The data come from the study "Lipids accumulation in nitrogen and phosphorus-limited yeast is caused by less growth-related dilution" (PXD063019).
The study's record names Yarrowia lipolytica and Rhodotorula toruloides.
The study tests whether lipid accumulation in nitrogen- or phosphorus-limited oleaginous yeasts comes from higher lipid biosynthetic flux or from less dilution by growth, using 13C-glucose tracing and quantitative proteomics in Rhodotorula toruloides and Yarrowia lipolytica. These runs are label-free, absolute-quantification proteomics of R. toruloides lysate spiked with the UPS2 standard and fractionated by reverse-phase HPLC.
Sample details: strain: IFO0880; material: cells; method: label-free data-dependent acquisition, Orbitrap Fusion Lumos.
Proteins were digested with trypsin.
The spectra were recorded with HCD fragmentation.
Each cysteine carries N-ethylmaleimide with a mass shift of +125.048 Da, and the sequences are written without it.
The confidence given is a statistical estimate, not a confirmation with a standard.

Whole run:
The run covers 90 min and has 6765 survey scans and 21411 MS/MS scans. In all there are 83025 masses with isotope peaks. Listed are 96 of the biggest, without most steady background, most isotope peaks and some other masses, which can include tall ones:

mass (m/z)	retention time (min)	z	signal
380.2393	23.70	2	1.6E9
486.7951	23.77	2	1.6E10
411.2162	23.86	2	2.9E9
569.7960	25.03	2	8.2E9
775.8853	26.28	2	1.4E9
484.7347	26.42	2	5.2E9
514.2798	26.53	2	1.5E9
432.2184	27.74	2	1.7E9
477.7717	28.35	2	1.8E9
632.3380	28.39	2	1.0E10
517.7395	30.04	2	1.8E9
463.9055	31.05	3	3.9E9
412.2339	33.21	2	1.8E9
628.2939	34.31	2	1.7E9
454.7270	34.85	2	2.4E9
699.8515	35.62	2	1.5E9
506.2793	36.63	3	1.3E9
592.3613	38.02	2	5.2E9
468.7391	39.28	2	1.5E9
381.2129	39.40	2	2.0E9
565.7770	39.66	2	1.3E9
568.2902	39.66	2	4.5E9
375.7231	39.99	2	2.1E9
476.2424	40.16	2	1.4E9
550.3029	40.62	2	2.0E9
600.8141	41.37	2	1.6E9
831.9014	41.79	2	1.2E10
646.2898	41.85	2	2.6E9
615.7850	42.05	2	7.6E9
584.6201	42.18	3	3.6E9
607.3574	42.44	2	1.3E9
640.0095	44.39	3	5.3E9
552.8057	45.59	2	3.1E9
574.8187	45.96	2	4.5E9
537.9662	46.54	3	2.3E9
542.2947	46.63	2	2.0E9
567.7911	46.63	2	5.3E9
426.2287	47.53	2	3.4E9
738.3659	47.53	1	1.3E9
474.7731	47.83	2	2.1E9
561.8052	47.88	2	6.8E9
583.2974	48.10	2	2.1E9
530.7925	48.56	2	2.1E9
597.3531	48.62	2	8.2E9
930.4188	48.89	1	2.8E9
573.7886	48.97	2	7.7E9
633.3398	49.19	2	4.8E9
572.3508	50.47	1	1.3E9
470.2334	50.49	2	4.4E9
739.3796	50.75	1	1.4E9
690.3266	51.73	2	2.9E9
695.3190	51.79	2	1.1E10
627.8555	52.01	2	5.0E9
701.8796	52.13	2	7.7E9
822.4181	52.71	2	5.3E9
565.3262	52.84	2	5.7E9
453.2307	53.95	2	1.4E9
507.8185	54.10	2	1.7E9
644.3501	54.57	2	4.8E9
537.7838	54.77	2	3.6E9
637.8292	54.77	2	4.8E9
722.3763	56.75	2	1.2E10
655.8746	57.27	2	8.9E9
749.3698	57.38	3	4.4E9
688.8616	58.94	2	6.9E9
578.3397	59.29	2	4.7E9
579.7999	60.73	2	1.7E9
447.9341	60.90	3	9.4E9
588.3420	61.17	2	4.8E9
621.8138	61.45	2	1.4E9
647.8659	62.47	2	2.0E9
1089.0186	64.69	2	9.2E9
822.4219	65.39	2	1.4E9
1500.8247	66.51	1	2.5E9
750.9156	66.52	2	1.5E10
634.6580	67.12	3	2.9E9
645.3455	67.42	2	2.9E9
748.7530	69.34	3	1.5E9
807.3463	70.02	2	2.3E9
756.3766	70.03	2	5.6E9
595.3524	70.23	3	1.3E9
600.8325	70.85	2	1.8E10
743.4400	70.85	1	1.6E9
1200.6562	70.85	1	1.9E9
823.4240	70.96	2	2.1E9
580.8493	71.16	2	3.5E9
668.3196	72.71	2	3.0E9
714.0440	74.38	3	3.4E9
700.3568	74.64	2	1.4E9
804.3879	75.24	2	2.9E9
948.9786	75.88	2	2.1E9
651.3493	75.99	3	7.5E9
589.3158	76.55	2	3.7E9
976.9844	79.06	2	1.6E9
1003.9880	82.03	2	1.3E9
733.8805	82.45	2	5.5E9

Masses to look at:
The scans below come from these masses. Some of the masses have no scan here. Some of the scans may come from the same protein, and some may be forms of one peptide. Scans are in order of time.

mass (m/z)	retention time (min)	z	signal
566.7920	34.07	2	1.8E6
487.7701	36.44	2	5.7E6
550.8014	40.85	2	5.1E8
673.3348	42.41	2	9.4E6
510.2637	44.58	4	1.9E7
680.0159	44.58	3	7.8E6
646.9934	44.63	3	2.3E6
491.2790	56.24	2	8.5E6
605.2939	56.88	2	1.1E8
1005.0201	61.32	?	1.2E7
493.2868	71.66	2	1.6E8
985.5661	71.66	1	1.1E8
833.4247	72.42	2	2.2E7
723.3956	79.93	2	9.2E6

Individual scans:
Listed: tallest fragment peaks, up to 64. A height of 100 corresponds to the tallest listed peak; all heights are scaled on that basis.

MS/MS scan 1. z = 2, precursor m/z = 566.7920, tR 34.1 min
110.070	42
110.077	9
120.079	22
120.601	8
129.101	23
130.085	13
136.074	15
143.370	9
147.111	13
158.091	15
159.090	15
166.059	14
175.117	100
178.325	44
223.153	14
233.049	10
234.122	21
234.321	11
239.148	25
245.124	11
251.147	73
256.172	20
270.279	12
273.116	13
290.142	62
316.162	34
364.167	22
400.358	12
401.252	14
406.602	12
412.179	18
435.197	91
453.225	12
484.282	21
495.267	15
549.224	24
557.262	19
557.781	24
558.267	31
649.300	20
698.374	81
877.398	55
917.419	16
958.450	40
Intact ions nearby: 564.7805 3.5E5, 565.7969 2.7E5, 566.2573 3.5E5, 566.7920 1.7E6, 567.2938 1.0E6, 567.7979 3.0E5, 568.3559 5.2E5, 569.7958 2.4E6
Proposed peptides: {"VRVEVDMER": 0.60}
Source protein: Uncharacterized protein (FGENESH: predicted gene_11.171, A0A0K3CJH1), if the peptide is right
What each peak is: 158.091 = y1-NH3+, 175.117 = y1+, 239.148 = b2-NH3+, 256.172 = b2+, 435.197 = y3+, 484.282 = b4+, 557.781 = precursor-H2O++, 558.267 = precursor-NH3++, 698.374 = b6+, 877.398 = y7+, 958.450 = b8+

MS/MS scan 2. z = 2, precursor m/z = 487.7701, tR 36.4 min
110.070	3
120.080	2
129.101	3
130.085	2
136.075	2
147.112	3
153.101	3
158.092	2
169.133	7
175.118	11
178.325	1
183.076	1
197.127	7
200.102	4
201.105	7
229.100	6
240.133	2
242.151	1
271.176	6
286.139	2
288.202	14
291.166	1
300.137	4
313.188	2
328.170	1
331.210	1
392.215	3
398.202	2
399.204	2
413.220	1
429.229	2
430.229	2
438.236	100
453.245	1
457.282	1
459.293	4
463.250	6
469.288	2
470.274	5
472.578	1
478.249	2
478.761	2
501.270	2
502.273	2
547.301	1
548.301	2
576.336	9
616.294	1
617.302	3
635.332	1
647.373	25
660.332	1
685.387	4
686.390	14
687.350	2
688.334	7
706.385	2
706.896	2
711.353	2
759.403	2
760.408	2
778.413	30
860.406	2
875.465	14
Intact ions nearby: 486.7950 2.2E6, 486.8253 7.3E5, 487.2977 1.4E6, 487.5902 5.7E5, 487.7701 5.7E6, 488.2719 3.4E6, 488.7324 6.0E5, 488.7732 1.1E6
Proposed peptides: {"VPMAIATGSK": 0.99}
Source protein: Hydrolase (FGENESH: predicted gene_6.62, A0A0K3CC38)
What each peak is: 129.101 = y1-H2O+, 130.085 = y1-NH3+, 147.112 = y1+, 169.133 = a2+, 197.127 = b2+, 201.105 = int PM-CO, 229.100 = int PM, 291.166 = y3+, 300.137 = int PMA, 328.170 = b3+, 392.215 = y4+, 399.204 = b4+, 413.220 = int PMAI, 429.229 = y9-H2O++, 438.236 = y9++, 463.250 = y5+, 478.761 = precursor-H2O++, 576.336 = y6+, 647.373 = y7+, 760.408 = y8-H2O+, 778.413 = y8+, 875.465 = y9+

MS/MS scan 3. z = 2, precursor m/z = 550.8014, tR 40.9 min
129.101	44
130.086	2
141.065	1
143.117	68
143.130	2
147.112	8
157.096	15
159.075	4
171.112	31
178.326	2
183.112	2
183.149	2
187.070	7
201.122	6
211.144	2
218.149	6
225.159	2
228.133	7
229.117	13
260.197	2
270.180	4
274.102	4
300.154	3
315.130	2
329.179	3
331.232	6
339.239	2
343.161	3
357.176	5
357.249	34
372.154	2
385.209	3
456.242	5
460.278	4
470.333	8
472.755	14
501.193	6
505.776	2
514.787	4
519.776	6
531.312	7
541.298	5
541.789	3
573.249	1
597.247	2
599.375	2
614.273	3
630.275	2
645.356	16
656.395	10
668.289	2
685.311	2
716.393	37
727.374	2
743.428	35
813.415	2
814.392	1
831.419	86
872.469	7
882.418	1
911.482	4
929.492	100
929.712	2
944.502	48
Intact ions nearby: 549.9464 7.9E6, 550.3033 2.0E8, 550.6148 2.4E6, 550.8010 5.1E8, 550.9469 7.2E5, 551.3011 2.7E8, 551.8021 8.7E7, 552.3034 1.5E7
Proposed peptides: {"GVIDANAEIAK": 0.99}
Source protein: Valine--tRNA ligase, mitochondrial (AAT19DRAFT_16528, A0A2T0A3L0)
What each peak is: 129.101 = a2+, 130.086 = y1-NH3+, 147.112 = y1+, 157.096 = b2+, 159.075 = int DA-CO, 187.070 = int DA, 201.122 = y2-NH3+, 218.149 = y2+, 229.117 = int ID, 270.180 = b3+, 300.154 = int IDA, 315.130 = int NAE, 331.232 = y3+, 385.209 = b4+, 456.242 = b5+, 460.278 = y4+, 472.755 = y9++, 531.312 = y5+, 541.789 = precursor-H2O++, 645.356 = y6+, 716.393 = y7+, 813.415 = y8-H2O+, 814.392 = y8-NH3+, 831.419 = y8+, 944.502 = y9+
Likely also present: AVGESGEIPIK, charge 2, m/z 550.30; its peaks: 171.112 = b2+, 228.133 = b3+, 260.197 = y2+, 357.176 = b4+, 357.249 = y3+, 470.333 = y4+, 599.375 = y5+, 630.275 = b7+, 656.395 = y6+, 743.428 = y7+, 872.469 = y8+, 929.492 = y9+

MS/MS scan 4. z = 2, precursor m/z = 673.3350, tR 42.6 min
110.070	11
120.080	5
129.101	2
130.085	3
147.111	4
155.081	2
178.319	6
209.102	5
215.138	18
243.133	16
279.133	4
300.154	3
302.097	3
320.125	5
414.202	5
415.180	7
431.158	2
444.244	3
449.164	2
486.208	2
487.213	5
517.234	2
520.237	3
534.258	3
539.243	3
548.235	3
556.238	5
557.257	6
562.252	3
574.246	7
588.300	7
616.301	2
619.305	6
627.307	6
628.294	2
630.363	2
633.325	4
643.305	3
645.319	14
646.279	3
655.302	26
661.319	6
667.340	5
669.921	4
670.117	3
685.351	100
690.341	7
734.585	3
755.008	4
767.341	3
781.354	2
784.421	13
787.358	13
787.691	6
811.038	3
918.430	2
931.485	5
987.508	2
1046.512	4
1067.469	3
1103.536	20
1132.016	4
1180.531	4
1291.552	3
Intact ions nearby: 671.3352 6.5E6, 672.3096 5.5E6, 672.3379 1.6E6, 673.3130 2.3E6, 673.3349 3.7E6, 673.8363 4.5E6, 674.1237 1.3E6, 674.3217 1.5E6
Proposed peptides: {"LEGDFVPPQSEK": 0.99}
Source protein: Valine--tRNA ligase, mitochondrial (AAT19DRAFT_16528, A0A2T0A3L0)
What each peak is: 120.080 = imm(F), 129.101 = y1-H2O+, 130.085 = y1-NH3+, 147.111 = y1+, 215.138 = a2+, 243.133 = b2+, 300.154 = b3+, 302.097 = int EGD, 320.125 = int GDF, 415.180 = b4+, 449.164 = int EGDF, 534.258 = a5+, 539.243 = int PPQSE, 562.252 = b5+, 588.300 = y5+, 633.325 = a6+, 643.305 = b6-H2O+, 661.319 = b6+, 667.340 = y6-H2O+, 685.351 = y6+, 784.421 = y7+, 931.485 = y8+, 1046.512 = y9+, 1103.536 = y10+

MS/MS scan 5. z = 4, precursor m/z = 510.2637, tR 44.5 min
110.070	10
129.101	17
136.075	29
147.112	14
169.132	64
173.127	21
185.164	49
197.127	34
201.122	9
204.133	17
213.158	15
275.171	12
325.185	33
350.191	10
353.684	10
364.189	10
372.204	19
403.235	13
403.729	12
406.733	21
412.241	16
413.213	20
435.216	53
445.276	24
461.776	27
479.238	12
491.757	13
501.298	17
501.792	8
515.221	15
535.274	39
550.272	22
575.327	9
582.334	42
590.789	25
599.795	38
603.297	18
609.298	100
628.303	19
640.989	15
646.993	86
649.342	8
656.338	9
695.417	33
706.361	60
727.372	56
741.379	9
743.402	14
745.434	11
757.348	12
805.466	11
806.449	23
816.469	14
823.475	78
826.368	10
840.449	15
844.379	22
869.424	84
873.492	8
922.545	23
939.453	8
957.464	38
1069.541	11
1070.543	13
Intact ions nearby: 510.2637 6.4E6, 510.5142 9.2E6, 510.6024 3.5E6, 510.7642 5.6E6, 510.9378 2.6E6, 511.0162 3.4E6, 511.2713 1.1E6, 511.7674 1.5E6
Proposed peptides: {"VLDRNELESIYGVHHEK": 0.99}
Source protein: BY PROTMAP: gi|472588430|gb|EMS25902.1| secretory pathway protein Ssp120 [Rhodosporidium toruloides NP11] gi|647396222|emb|CDR38246.1| RHTO0S03e06678g1_1 [Rhodosporidium toruloides] (FGENESH: predicted gene_1.593, A0A0K3C7X5)
What each peak is: 110.070 = imm(H), 129.101 = y1-H2O+, 136.075 = imm(Y), 147.112 = y1+, 173.127 = int SI-CO, 185.164 = a2+, 201.122 = int SI, 213.158 = b2+, 353.684 = y6++, 364.189 = b6++, 413.213 = y3+, 435.216 = y7++, 491.757 = y8++, 515.221 = int DRNE, 535.274 = y9++, 550.272 = y4+, 590.789 = y10-H2O++, 599.795 = y10++, 609.298 = y15+++, 646.993 = y16+++, 649.342 = y5+, 656.338 = y11++, 706.361 = y6+, 727.372 = b6+, 840.449 = b7+, 869.424 = y7+, 1069.541 = y9+, 1070.543 = y9+ 13C

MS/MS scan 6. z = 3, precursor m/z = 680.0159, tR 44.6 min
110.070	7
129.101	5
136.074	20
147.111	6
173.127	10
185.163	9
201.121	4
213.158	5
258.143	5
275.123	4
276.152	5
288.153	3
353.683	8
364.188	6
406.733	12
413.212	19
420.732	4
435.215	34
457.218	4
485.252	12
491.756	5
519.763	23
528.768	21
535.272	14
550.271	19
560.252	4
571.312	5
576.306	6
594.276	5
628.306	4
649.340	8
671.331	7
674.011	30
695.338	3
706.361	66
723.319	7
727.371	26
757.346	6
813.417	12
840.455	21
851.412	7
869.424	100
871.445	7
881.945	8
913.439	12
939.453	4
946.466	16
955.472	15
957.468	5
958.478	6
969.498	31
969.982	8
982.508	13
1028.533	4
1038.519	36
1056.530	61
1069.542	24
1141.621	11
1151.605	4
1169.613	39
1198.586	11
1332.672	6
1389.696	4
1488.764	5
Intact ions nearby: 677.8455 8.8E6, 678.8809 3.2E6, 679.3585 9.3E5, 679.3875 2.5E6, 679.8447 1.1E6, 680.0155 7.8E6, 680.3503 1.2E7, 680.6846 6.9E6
The same neutral mass as scan 5, at another charge and at about the same time. Shared peaks include scan 5's y5+, y6+, y6++, y7+, y7++, y8++, y9+ and y9++.
Proposed peptides: {"VLDRNELESIYGVHHEK": 0.99}
Source protein: BY PROTMAP: gi|472588430|gb|EMS25902.1| secretory pathway protein Ssp120 [Rhodosporidium toruloides NP11] gi|647396222|emb|CDR38246.1| RHTO0S03e06678g1_1 [Rhodosporidium toruloides] (FGENESH: predicted gene_1.593, A0A0K3C7X5)
What each peak is: 110.070 = imm(H), 129.101 = y1-H2O+, 136.074 = imm(Y), 147.111 = y1+, 173.127 = int SI-CO, 185.163 = a2+, 201.121 = int SI, 213.158 = b2+, 258.143 = y2-H2O+, 275.123 = int HH, 276.152 = y2+, 353.683 = y6++, 364.188 = b6++, 413.212 = y3+, 420.732 = b7++, 435.215 = y7++, 457.218 = int YGVH, 485.252 = b8++, 491.756 = y8++, 519.763 = b9-H2O++, 528.768 = b9++, 535.272 = y9++, 550.271 = y4+, 576.306 = b10-H2O++, 649.340 = y5+, 674.011 = precursor-H2O+++, 706.361 = y6+, 727.371 = b6+, 813.417 = b14++, 840.455 = b7+, 851.412 = y7-H2O+, 869.424 = y7+, 881.945 = b15++, 913.439 = y15++, 946.466 = b16++, 969.498 = b8+, 969.982 = y16++, 982.508 = y8+, 1028.533 = a9+, 1038.519 = b9-H2O+, 1056.530 = b9+, 1069.542 = y9+, 1141.621 = a10+, 1151.605 = b10-H2O+, 1169.613 = b10+, 1198.586 = y10+, 1332.672 = b11+, 1389.696 = b12+, 1488.764 = b13+

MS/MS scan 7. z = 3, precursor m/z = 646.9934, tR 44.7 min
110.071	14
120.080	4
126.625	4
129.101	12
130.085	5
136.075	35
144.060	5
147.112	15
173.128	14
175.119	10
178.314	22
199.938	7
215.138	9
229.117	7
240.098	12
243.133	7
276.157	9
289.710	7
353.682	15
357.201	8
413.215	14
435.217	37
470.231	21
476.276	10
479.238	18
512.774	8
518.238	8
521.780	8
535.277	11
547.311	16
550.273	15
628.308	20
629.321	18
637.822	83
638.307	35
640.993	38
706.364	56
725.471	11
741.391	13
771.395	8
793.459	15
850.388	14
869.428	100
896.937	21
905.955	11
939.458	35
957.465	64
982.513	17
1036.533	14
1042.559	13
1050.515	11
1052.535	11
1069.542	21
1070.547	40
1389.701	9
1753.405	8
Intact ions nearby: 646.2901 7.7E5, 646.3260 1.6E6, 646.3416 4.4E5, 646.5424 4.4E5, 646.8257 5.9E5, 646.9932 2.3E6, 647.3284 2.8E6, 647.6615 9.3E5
Compared with scan 5, this peptide measures about 99.07 Da lighter. The peaks in common include that scan's y3+, y4+, y6+, y6++, y7+, y7++, y9+ and y9++. Shifted by that mass: scan 5's b6+ to 628.308 (b5+ here), b7+ to 741.391 (b6+ here).
Proposed peptides: {"LDRNELESIYGVHHEK": 0.99}
Source protein: BY PROTMAP: gi|472588430|gb|EMS25902.1| secretory pathway protein Ssp120 [Rhodosporidium toruloides NP11] gi|647396222|emb|CDR38246.1| RHTO0S03e06678g1_1 [Rhodosporidium toruloides] (FGENESH: predicted gene_1.593, A0A0K3C7X5)
What each peak is: 110.071 = imm(H), 129.101 = y1-H2O+, 130.085 = y1-NH3+, 136.075 = imm(Y), 147.112 = y1+, 215.138 = int EL-CO, 229.117 = b2+, 243.133 = int EL, 276.157 = y2+, 353.682 = y6++, 413.215 = y3+, 435.217 = y7++, 470.231 = b8-H2O++, 479.238 = b8++, 535.277 = y9++, 550.273 = y4+, 628.308 = b5+, 640.993 = precursor-H2O+++, 706.364 = y6+, 741.391 = b6+, 869.428 = y7+, 896.937 = b15++, 939.458 = b8-H2O+, 957.465 = b8+, 982.513 = y8+, 1042.559 = a9+, 1052.535 = b9-H2O+, 1069.542 = y9+, 1070.547 = b9+, 1389.701 = b12+

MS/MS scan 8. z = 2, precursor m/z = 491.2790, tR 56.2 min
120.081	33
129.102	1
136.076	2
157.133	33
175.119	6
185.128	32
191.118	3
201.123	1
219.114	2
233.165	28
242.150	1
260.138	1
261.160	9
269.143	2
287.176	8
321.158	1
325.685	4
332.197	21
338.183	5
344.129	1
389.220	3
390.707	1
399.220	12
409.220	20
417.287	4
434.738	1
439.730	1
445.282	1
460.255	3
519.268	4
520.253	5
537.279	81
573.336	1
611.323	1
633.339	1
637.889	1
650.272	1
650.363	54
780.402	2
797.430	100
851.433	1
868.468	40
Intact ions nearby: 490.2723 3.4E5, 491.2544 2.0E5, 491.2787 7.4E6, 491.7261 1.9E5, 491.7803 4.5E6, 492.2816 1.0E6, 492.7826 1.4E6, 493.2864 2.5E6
Proposed peptides: {"LAFIQAYR": 0.99}
Source protein: BY PROTMAP: gi|472584944|gb|EMS22519.1| Spt20 family protein [Rhodosporidium toruloides NP11] gi|647400921|emb|CDR46776.1| RHTO0S13e01574g1_1 [Rhodosporidium toruloides] (FGENESH: predicted gene_16.122, A0A0K3CRV2)
What each peak is: 120.081 = imm(F), 136.076 = imm(Y), 157.133 = a2+, 175.119 = y1+, 185.128 = b2+, 191.118 = int AF-CO, 219.114 = int AF, 233.165 = int FI-CO, 242.150 = int IQ, 261.160 = int FI, 269.143 = y4++, 321.158 = y2-NH3+, 325.685 = y5++, 332.197 = b3+, 338.183 = y2+, 389.220 = int FIQ, 390.707 = y6-NH3++, 399.220 = y6++, 409.220 = y3+, 417.287 = a4+, 434.738 = y7++, 445.282 = b4+, 460.255 = int AFIQ, 519.268 = y4-H2O+, 520.253 = y4-NH3+, 537.279 = y4+, 573.336 = b5+, 633.339 = y5-NH3+, 650.363 = y5+, 780.402 = y6-NH3+, 797.430 = y6+, 868.468 = y7+

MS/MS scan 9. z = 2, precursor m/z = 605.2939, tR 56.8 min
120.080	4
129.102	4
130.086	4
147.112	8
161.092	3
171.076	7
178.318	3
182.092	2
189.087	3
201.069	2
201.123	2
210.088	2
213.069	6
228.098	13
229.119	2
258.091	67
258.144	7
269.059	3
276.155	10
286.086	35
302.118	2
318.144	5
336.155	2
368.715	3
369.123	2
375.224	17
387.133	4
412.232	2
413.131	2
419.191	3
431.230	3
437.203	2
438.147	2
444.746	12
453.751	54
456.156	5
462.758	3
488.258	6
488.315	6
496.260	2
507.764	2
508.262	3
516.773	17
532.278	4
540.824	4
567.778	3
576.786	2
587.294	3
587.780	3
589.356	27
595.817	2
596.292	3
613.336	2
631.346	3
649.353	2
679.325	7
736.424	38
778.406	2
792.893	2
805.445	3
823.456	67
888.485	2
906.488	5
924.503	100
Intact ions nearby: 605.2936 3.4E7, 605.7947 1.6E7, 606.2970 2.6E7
Proposed peptides: {"GCTSFTIVEK": 0.99}
Source protein: Valine--tRNA ligase, mitochondrial (AAT19DRAFT_16528, A0A2T0A3L0)
What each peak is: 120.080 = imm(F), 129.102 = y1-H2O+, 130.086 = y1-NH3+, 147.112 = y1+, 161.092 = int TS-CO, 171.076 = int TS-H2O, 189.087 = int TS, 201.123 = int VE-CO, 229.119 = int VE, 258.091 = a2+, 258.144 = y2-H2O+, 276.155 = y2+, 286.086 = b2+, 318.144 = int TSF-H2O, 336.155 = int TSF, 368.715 = y6++, 369.123 = b3-H2O+, 375.224 = y3+, 387.133 = b3+, 412.232 = y7++, 437.203 = int TSFT, 453.751 = y8-H2O++, 456.156 = b4-H2O+, 462.758 = y8++, 567.778 = y9-H2O++, 576.786 = y9++, 589.356 = y5+, 596.292 = precursor-H2O++, 736.424 = y6+, 805.445 = y7-H2O+, 823.456 = y7+, 906.488 = y8-H2O+, 924.503 = y8+

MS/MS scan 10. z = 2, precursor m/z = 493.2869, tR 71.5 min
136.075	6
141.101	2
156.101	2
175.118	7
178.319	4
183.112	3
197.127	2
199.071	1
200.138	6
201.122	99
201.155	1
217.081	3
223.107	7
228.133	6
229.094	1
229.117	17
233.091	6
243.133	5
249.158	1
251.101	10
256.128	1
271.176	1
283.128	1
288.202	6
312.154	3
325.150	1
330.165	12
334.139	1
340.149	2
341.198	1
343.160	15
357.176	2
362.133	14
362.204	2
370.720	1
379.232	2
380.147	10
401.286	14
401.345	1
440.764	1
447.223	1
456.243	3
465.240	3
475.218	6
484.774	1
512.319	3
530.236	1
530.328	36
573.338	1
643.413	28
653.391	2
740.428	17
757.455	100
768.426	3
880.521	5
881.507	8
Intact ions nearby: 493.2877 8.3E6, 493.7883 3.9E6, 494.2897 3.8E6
Proposed peptides: {"DINLEILR": 0.99}
Source protein: Valine--tRNA ligase, mitochondrial (AAT19DRAFT_16528, A0A2T0A3L0)
What each peak is: 175.118 = y1+, 200.138 = int IN-CO, 201.122 = a2+, 228.133 = int IN, 229.117 = b2+, 243.133 = int LE, 271.176 = y2-NH3+, 288.202 = y2+, 325.150 = b3-H2O+, 343.160 = b3+, 357.176 = int NLE, 370.720 = y6-NH3++, 379.232 = y6++, 401.286 = y3+, 456.243 = b4+, 484.774 = precursor-NH3++, 512.319 = y4-H2O+, 530.328 = y4+, 643.413 = y5+, 740.428 = y6-NH3+, 757.455 = y6+

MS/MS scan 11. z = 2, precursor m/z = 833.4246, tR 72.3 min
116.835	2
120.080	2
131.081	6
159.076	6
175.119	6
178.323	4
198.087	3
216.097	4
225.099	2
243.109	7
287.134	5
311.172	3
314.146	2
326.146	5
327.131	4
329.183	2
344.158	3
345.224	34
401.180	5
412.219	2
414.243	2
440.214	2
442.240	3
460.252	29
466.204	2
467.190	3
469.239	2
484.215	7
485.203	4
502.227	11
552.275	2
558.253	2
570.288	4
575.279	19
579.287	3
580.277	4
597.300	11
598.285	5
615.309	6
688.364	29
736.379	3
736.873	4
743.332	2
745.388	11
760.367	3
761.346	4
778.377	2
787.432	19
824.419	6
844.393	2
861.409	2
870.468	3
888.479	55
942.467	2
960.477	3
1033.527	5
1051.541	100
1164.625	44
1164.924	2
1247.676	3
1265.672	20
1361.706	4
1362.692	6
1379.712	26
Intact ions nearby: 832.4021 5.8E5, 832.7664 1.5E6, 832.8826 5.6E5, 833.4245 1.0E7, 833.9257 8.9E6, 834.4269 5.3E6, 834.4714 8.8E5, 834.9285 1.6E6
Proposed peptides: {"SAQNTLYTVLDN[Deamidated]GLR": 0.99}
Source protein: Valine--tRNA ligase, mitochondrial (AAT19DRAFT_16528, A0A2T0A3L0)
What each peak is: 131.081 = a2+, 159.076 = b2+, 175.119 = y1+, 198.087 = int NT-H2O, 216.097 = int NT, 243.109 = int QN, 287.134 = b3+, 311.172 = int NTL-H2O, 314.146 = int AQN, 326.146 = int QNT-H2O, 329.183 = int NTL, 344.158 = int QNT, 345.224 = y3+, 401.180 = b4+, 442.240 = y4-H2O+, 460.252 = y4+, 484.215 = b5-H2O+, 485.203 = b5-NH3+, 502.227 = b5+, 558.253 = y5-NH3+, 575.279 = y5+, 597.300 = b6-H2O+, 598.285 = b6-NH3+, 615.309 = b6+, 688.364 = y6+, 745.388 = y13-H2O++, 760.367 = b7-H2O+, 761.346 = b7-NH3+, 778.377 = b7+, 787.432 = y7+, 824.419 = precursor-H2O++, 861.409 = b8-H2O+, 870.468 = y8-H2O+, 888.479 = y8+, 960.477 = b9-H2O+, 1033.527 = y9-H2O+, 1051.541 = y9+, 1164.625 = y10+, 1265.672 = y11+, 1361.706 = y12-H2O+, 1362.692 = y12-NH3+, 1379.712 = y12+

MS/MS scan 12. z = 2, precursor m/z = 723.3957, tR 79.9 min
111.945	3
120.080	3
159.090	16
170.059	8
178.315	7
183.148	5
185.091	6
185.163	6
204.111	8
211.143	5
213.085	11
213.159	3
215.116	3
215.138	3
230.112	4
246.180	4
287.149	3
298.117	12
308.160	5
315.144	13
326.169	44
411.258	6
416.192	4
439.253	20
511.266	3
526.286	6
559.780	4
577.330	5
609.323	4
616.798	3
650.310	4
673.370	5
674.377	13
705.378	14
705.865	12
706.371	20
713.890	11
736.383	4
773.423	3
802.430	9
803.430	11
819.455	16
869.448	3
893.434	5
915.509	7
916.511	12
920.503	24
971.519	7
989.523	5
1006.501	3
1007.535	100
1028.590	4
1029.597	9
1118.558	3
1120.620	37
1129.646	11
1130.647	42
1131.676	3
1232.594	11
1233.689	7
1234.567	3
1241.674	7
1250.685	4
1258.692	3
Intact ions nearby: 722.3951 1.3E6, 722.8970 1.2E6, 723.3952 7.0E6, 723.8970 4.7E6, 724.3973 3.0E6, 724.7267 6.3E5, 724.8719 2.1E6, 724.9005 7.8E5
Proposed peptides: {"DPLLSTLETTVTR": 0.99}
Source protein: Uncharacterized protein (FGENESH: predicted gene_11.171, A0A0K3CJH1)
What each peak is: 183.148 = int PL-CO, 185.091 = a2+, 211.143 = int PL, 213.085 = b2+, 215.138 = int TL, 308.160 = b3-H2O+, 326.169 = b3+, 411.258 = a4+, 439.253 = b4+, 526.286 = b5+, 577.330 = y5+, 609.323 = b6-H2O+, 706.371 = y6+, 802.430 = y7-NH3+, 819.455 = y7+, 920.503 = y8+, 989.523 = y9-H2O+, 1007.535 = y9+, 1120.620 = y10+, 1233.689 = y11+

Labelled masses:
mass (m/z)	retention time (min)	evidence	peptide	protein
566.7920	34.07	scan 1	VRVEVDMER (uncertain)	Uncharacterized protein (A0A0K3CJH1), if the peptide is right
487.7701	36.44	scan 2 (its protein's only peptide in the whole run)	VPMAIATGSK	Hydrolase (A0A0K3CC38) (rests on one peptide)
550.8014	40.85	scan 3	GVIDANAEIAK	Valine--tRNA ligase, mitochondrial (A0A2T0A3L0)
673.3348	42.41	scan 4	LEGDFVPPQSEK	Valine--tRNA ligase, mitochondrial (A0A2T0A3L0)
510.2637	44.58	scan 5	VLDRNELESIYGVHHEK	BY PROTMAP: gi|472588430|gb|EMS25902.1| secretory pathway protein Ssp120 [Rhodosporidium toruloides NP11] gi|647396222|emb|CDR38246.1| RHTO0S03e06678g1_1 [Rhodosporidium toruloides] (A0A0K3C7X5)
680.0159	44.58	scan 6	VLDRNELESIYGVHHEK	BY PROTMAP: gi|472588430|gb|EMS25902.1| secretory pathway protein Ssp120 [Rhodosporidium toruloides NP11] gi|647396222|emb|CDR38246.1| RHTO0S03e06678g1_1 [Rhodosporidium toruloides] (A0A0K3C7X5)
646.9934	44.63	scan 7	LDRNELESIYGVHHEK	BY PROTMAP: gi|472588430|gb|EMS25902.1| secretory pathway protein Ssp120 [Rhodosporidium toruloides NP11] gi|647396222|emb|CDR38246.1| RHTO0S03e06678g1_1 [Rhodosporidium toruloides] (A0A0K3C7X5)
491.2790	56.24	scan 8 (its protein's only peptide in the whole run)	LAFIQAYR	BY PROTMAP: gi|472584944|gb|EMS22519.1| Spt20 family protein [Rhodosporidium toruloides NP11] gi|647400921|emb|CDR46776.1| RHTO0S13e01574g1_1 [Rhodosporidium toruloides] (A0A0K3CRV2) (rests on one peptide)
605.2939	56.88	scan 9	GCTSFTIVEK	Valine--tRNA ligase, mitochondrial (A0A2T0A3L0)
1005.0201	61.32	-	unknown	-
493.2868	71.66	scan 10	DINLEILR	Valine--tRNA ligase, mitochondrial (A0A2T0A3L0)
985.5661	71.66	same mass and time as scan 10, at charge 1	DINLEILR	Valine--tRNA ligase, mitochondrial (A0A2T0A3L0)
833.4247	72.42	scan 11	SAQNTLYTVLDN[Deamidated]GLR	Valine--tRNA ligase, mitochondrial (A0A2T0A3L0)
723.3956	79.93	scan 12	DPLLSTLETTVTR	Uncharacterized protein (A0A0K3CJH1)

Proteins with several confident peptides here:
- Scans 3, 4, 9, 10 and 11: 5 peptides of Valine--tRNA ligase, mitochondrial (AAT19DRAFT_16528, A0A2T0A3L0). These scans cover residues 798-805, 827-838, 909-923, 1023-1032 and 1057-1067 of its 1129 residues.
- Scans 5, 6 and 7: 2 peptides of BY PROTMAP: gi|472588430|gb|EMS25902.1| secretory pathway protein Ssp120 [Rhodosporidium toruloides NP11] gi|647396222|emb|CDR38246.1| RHTO0S03e06678g1_1 [Rhodosporidium toruloides] (FGENESH: predicted gene_1.593, A0A0K3C7X5). These scans cover residues 67-83 of its 367 residues.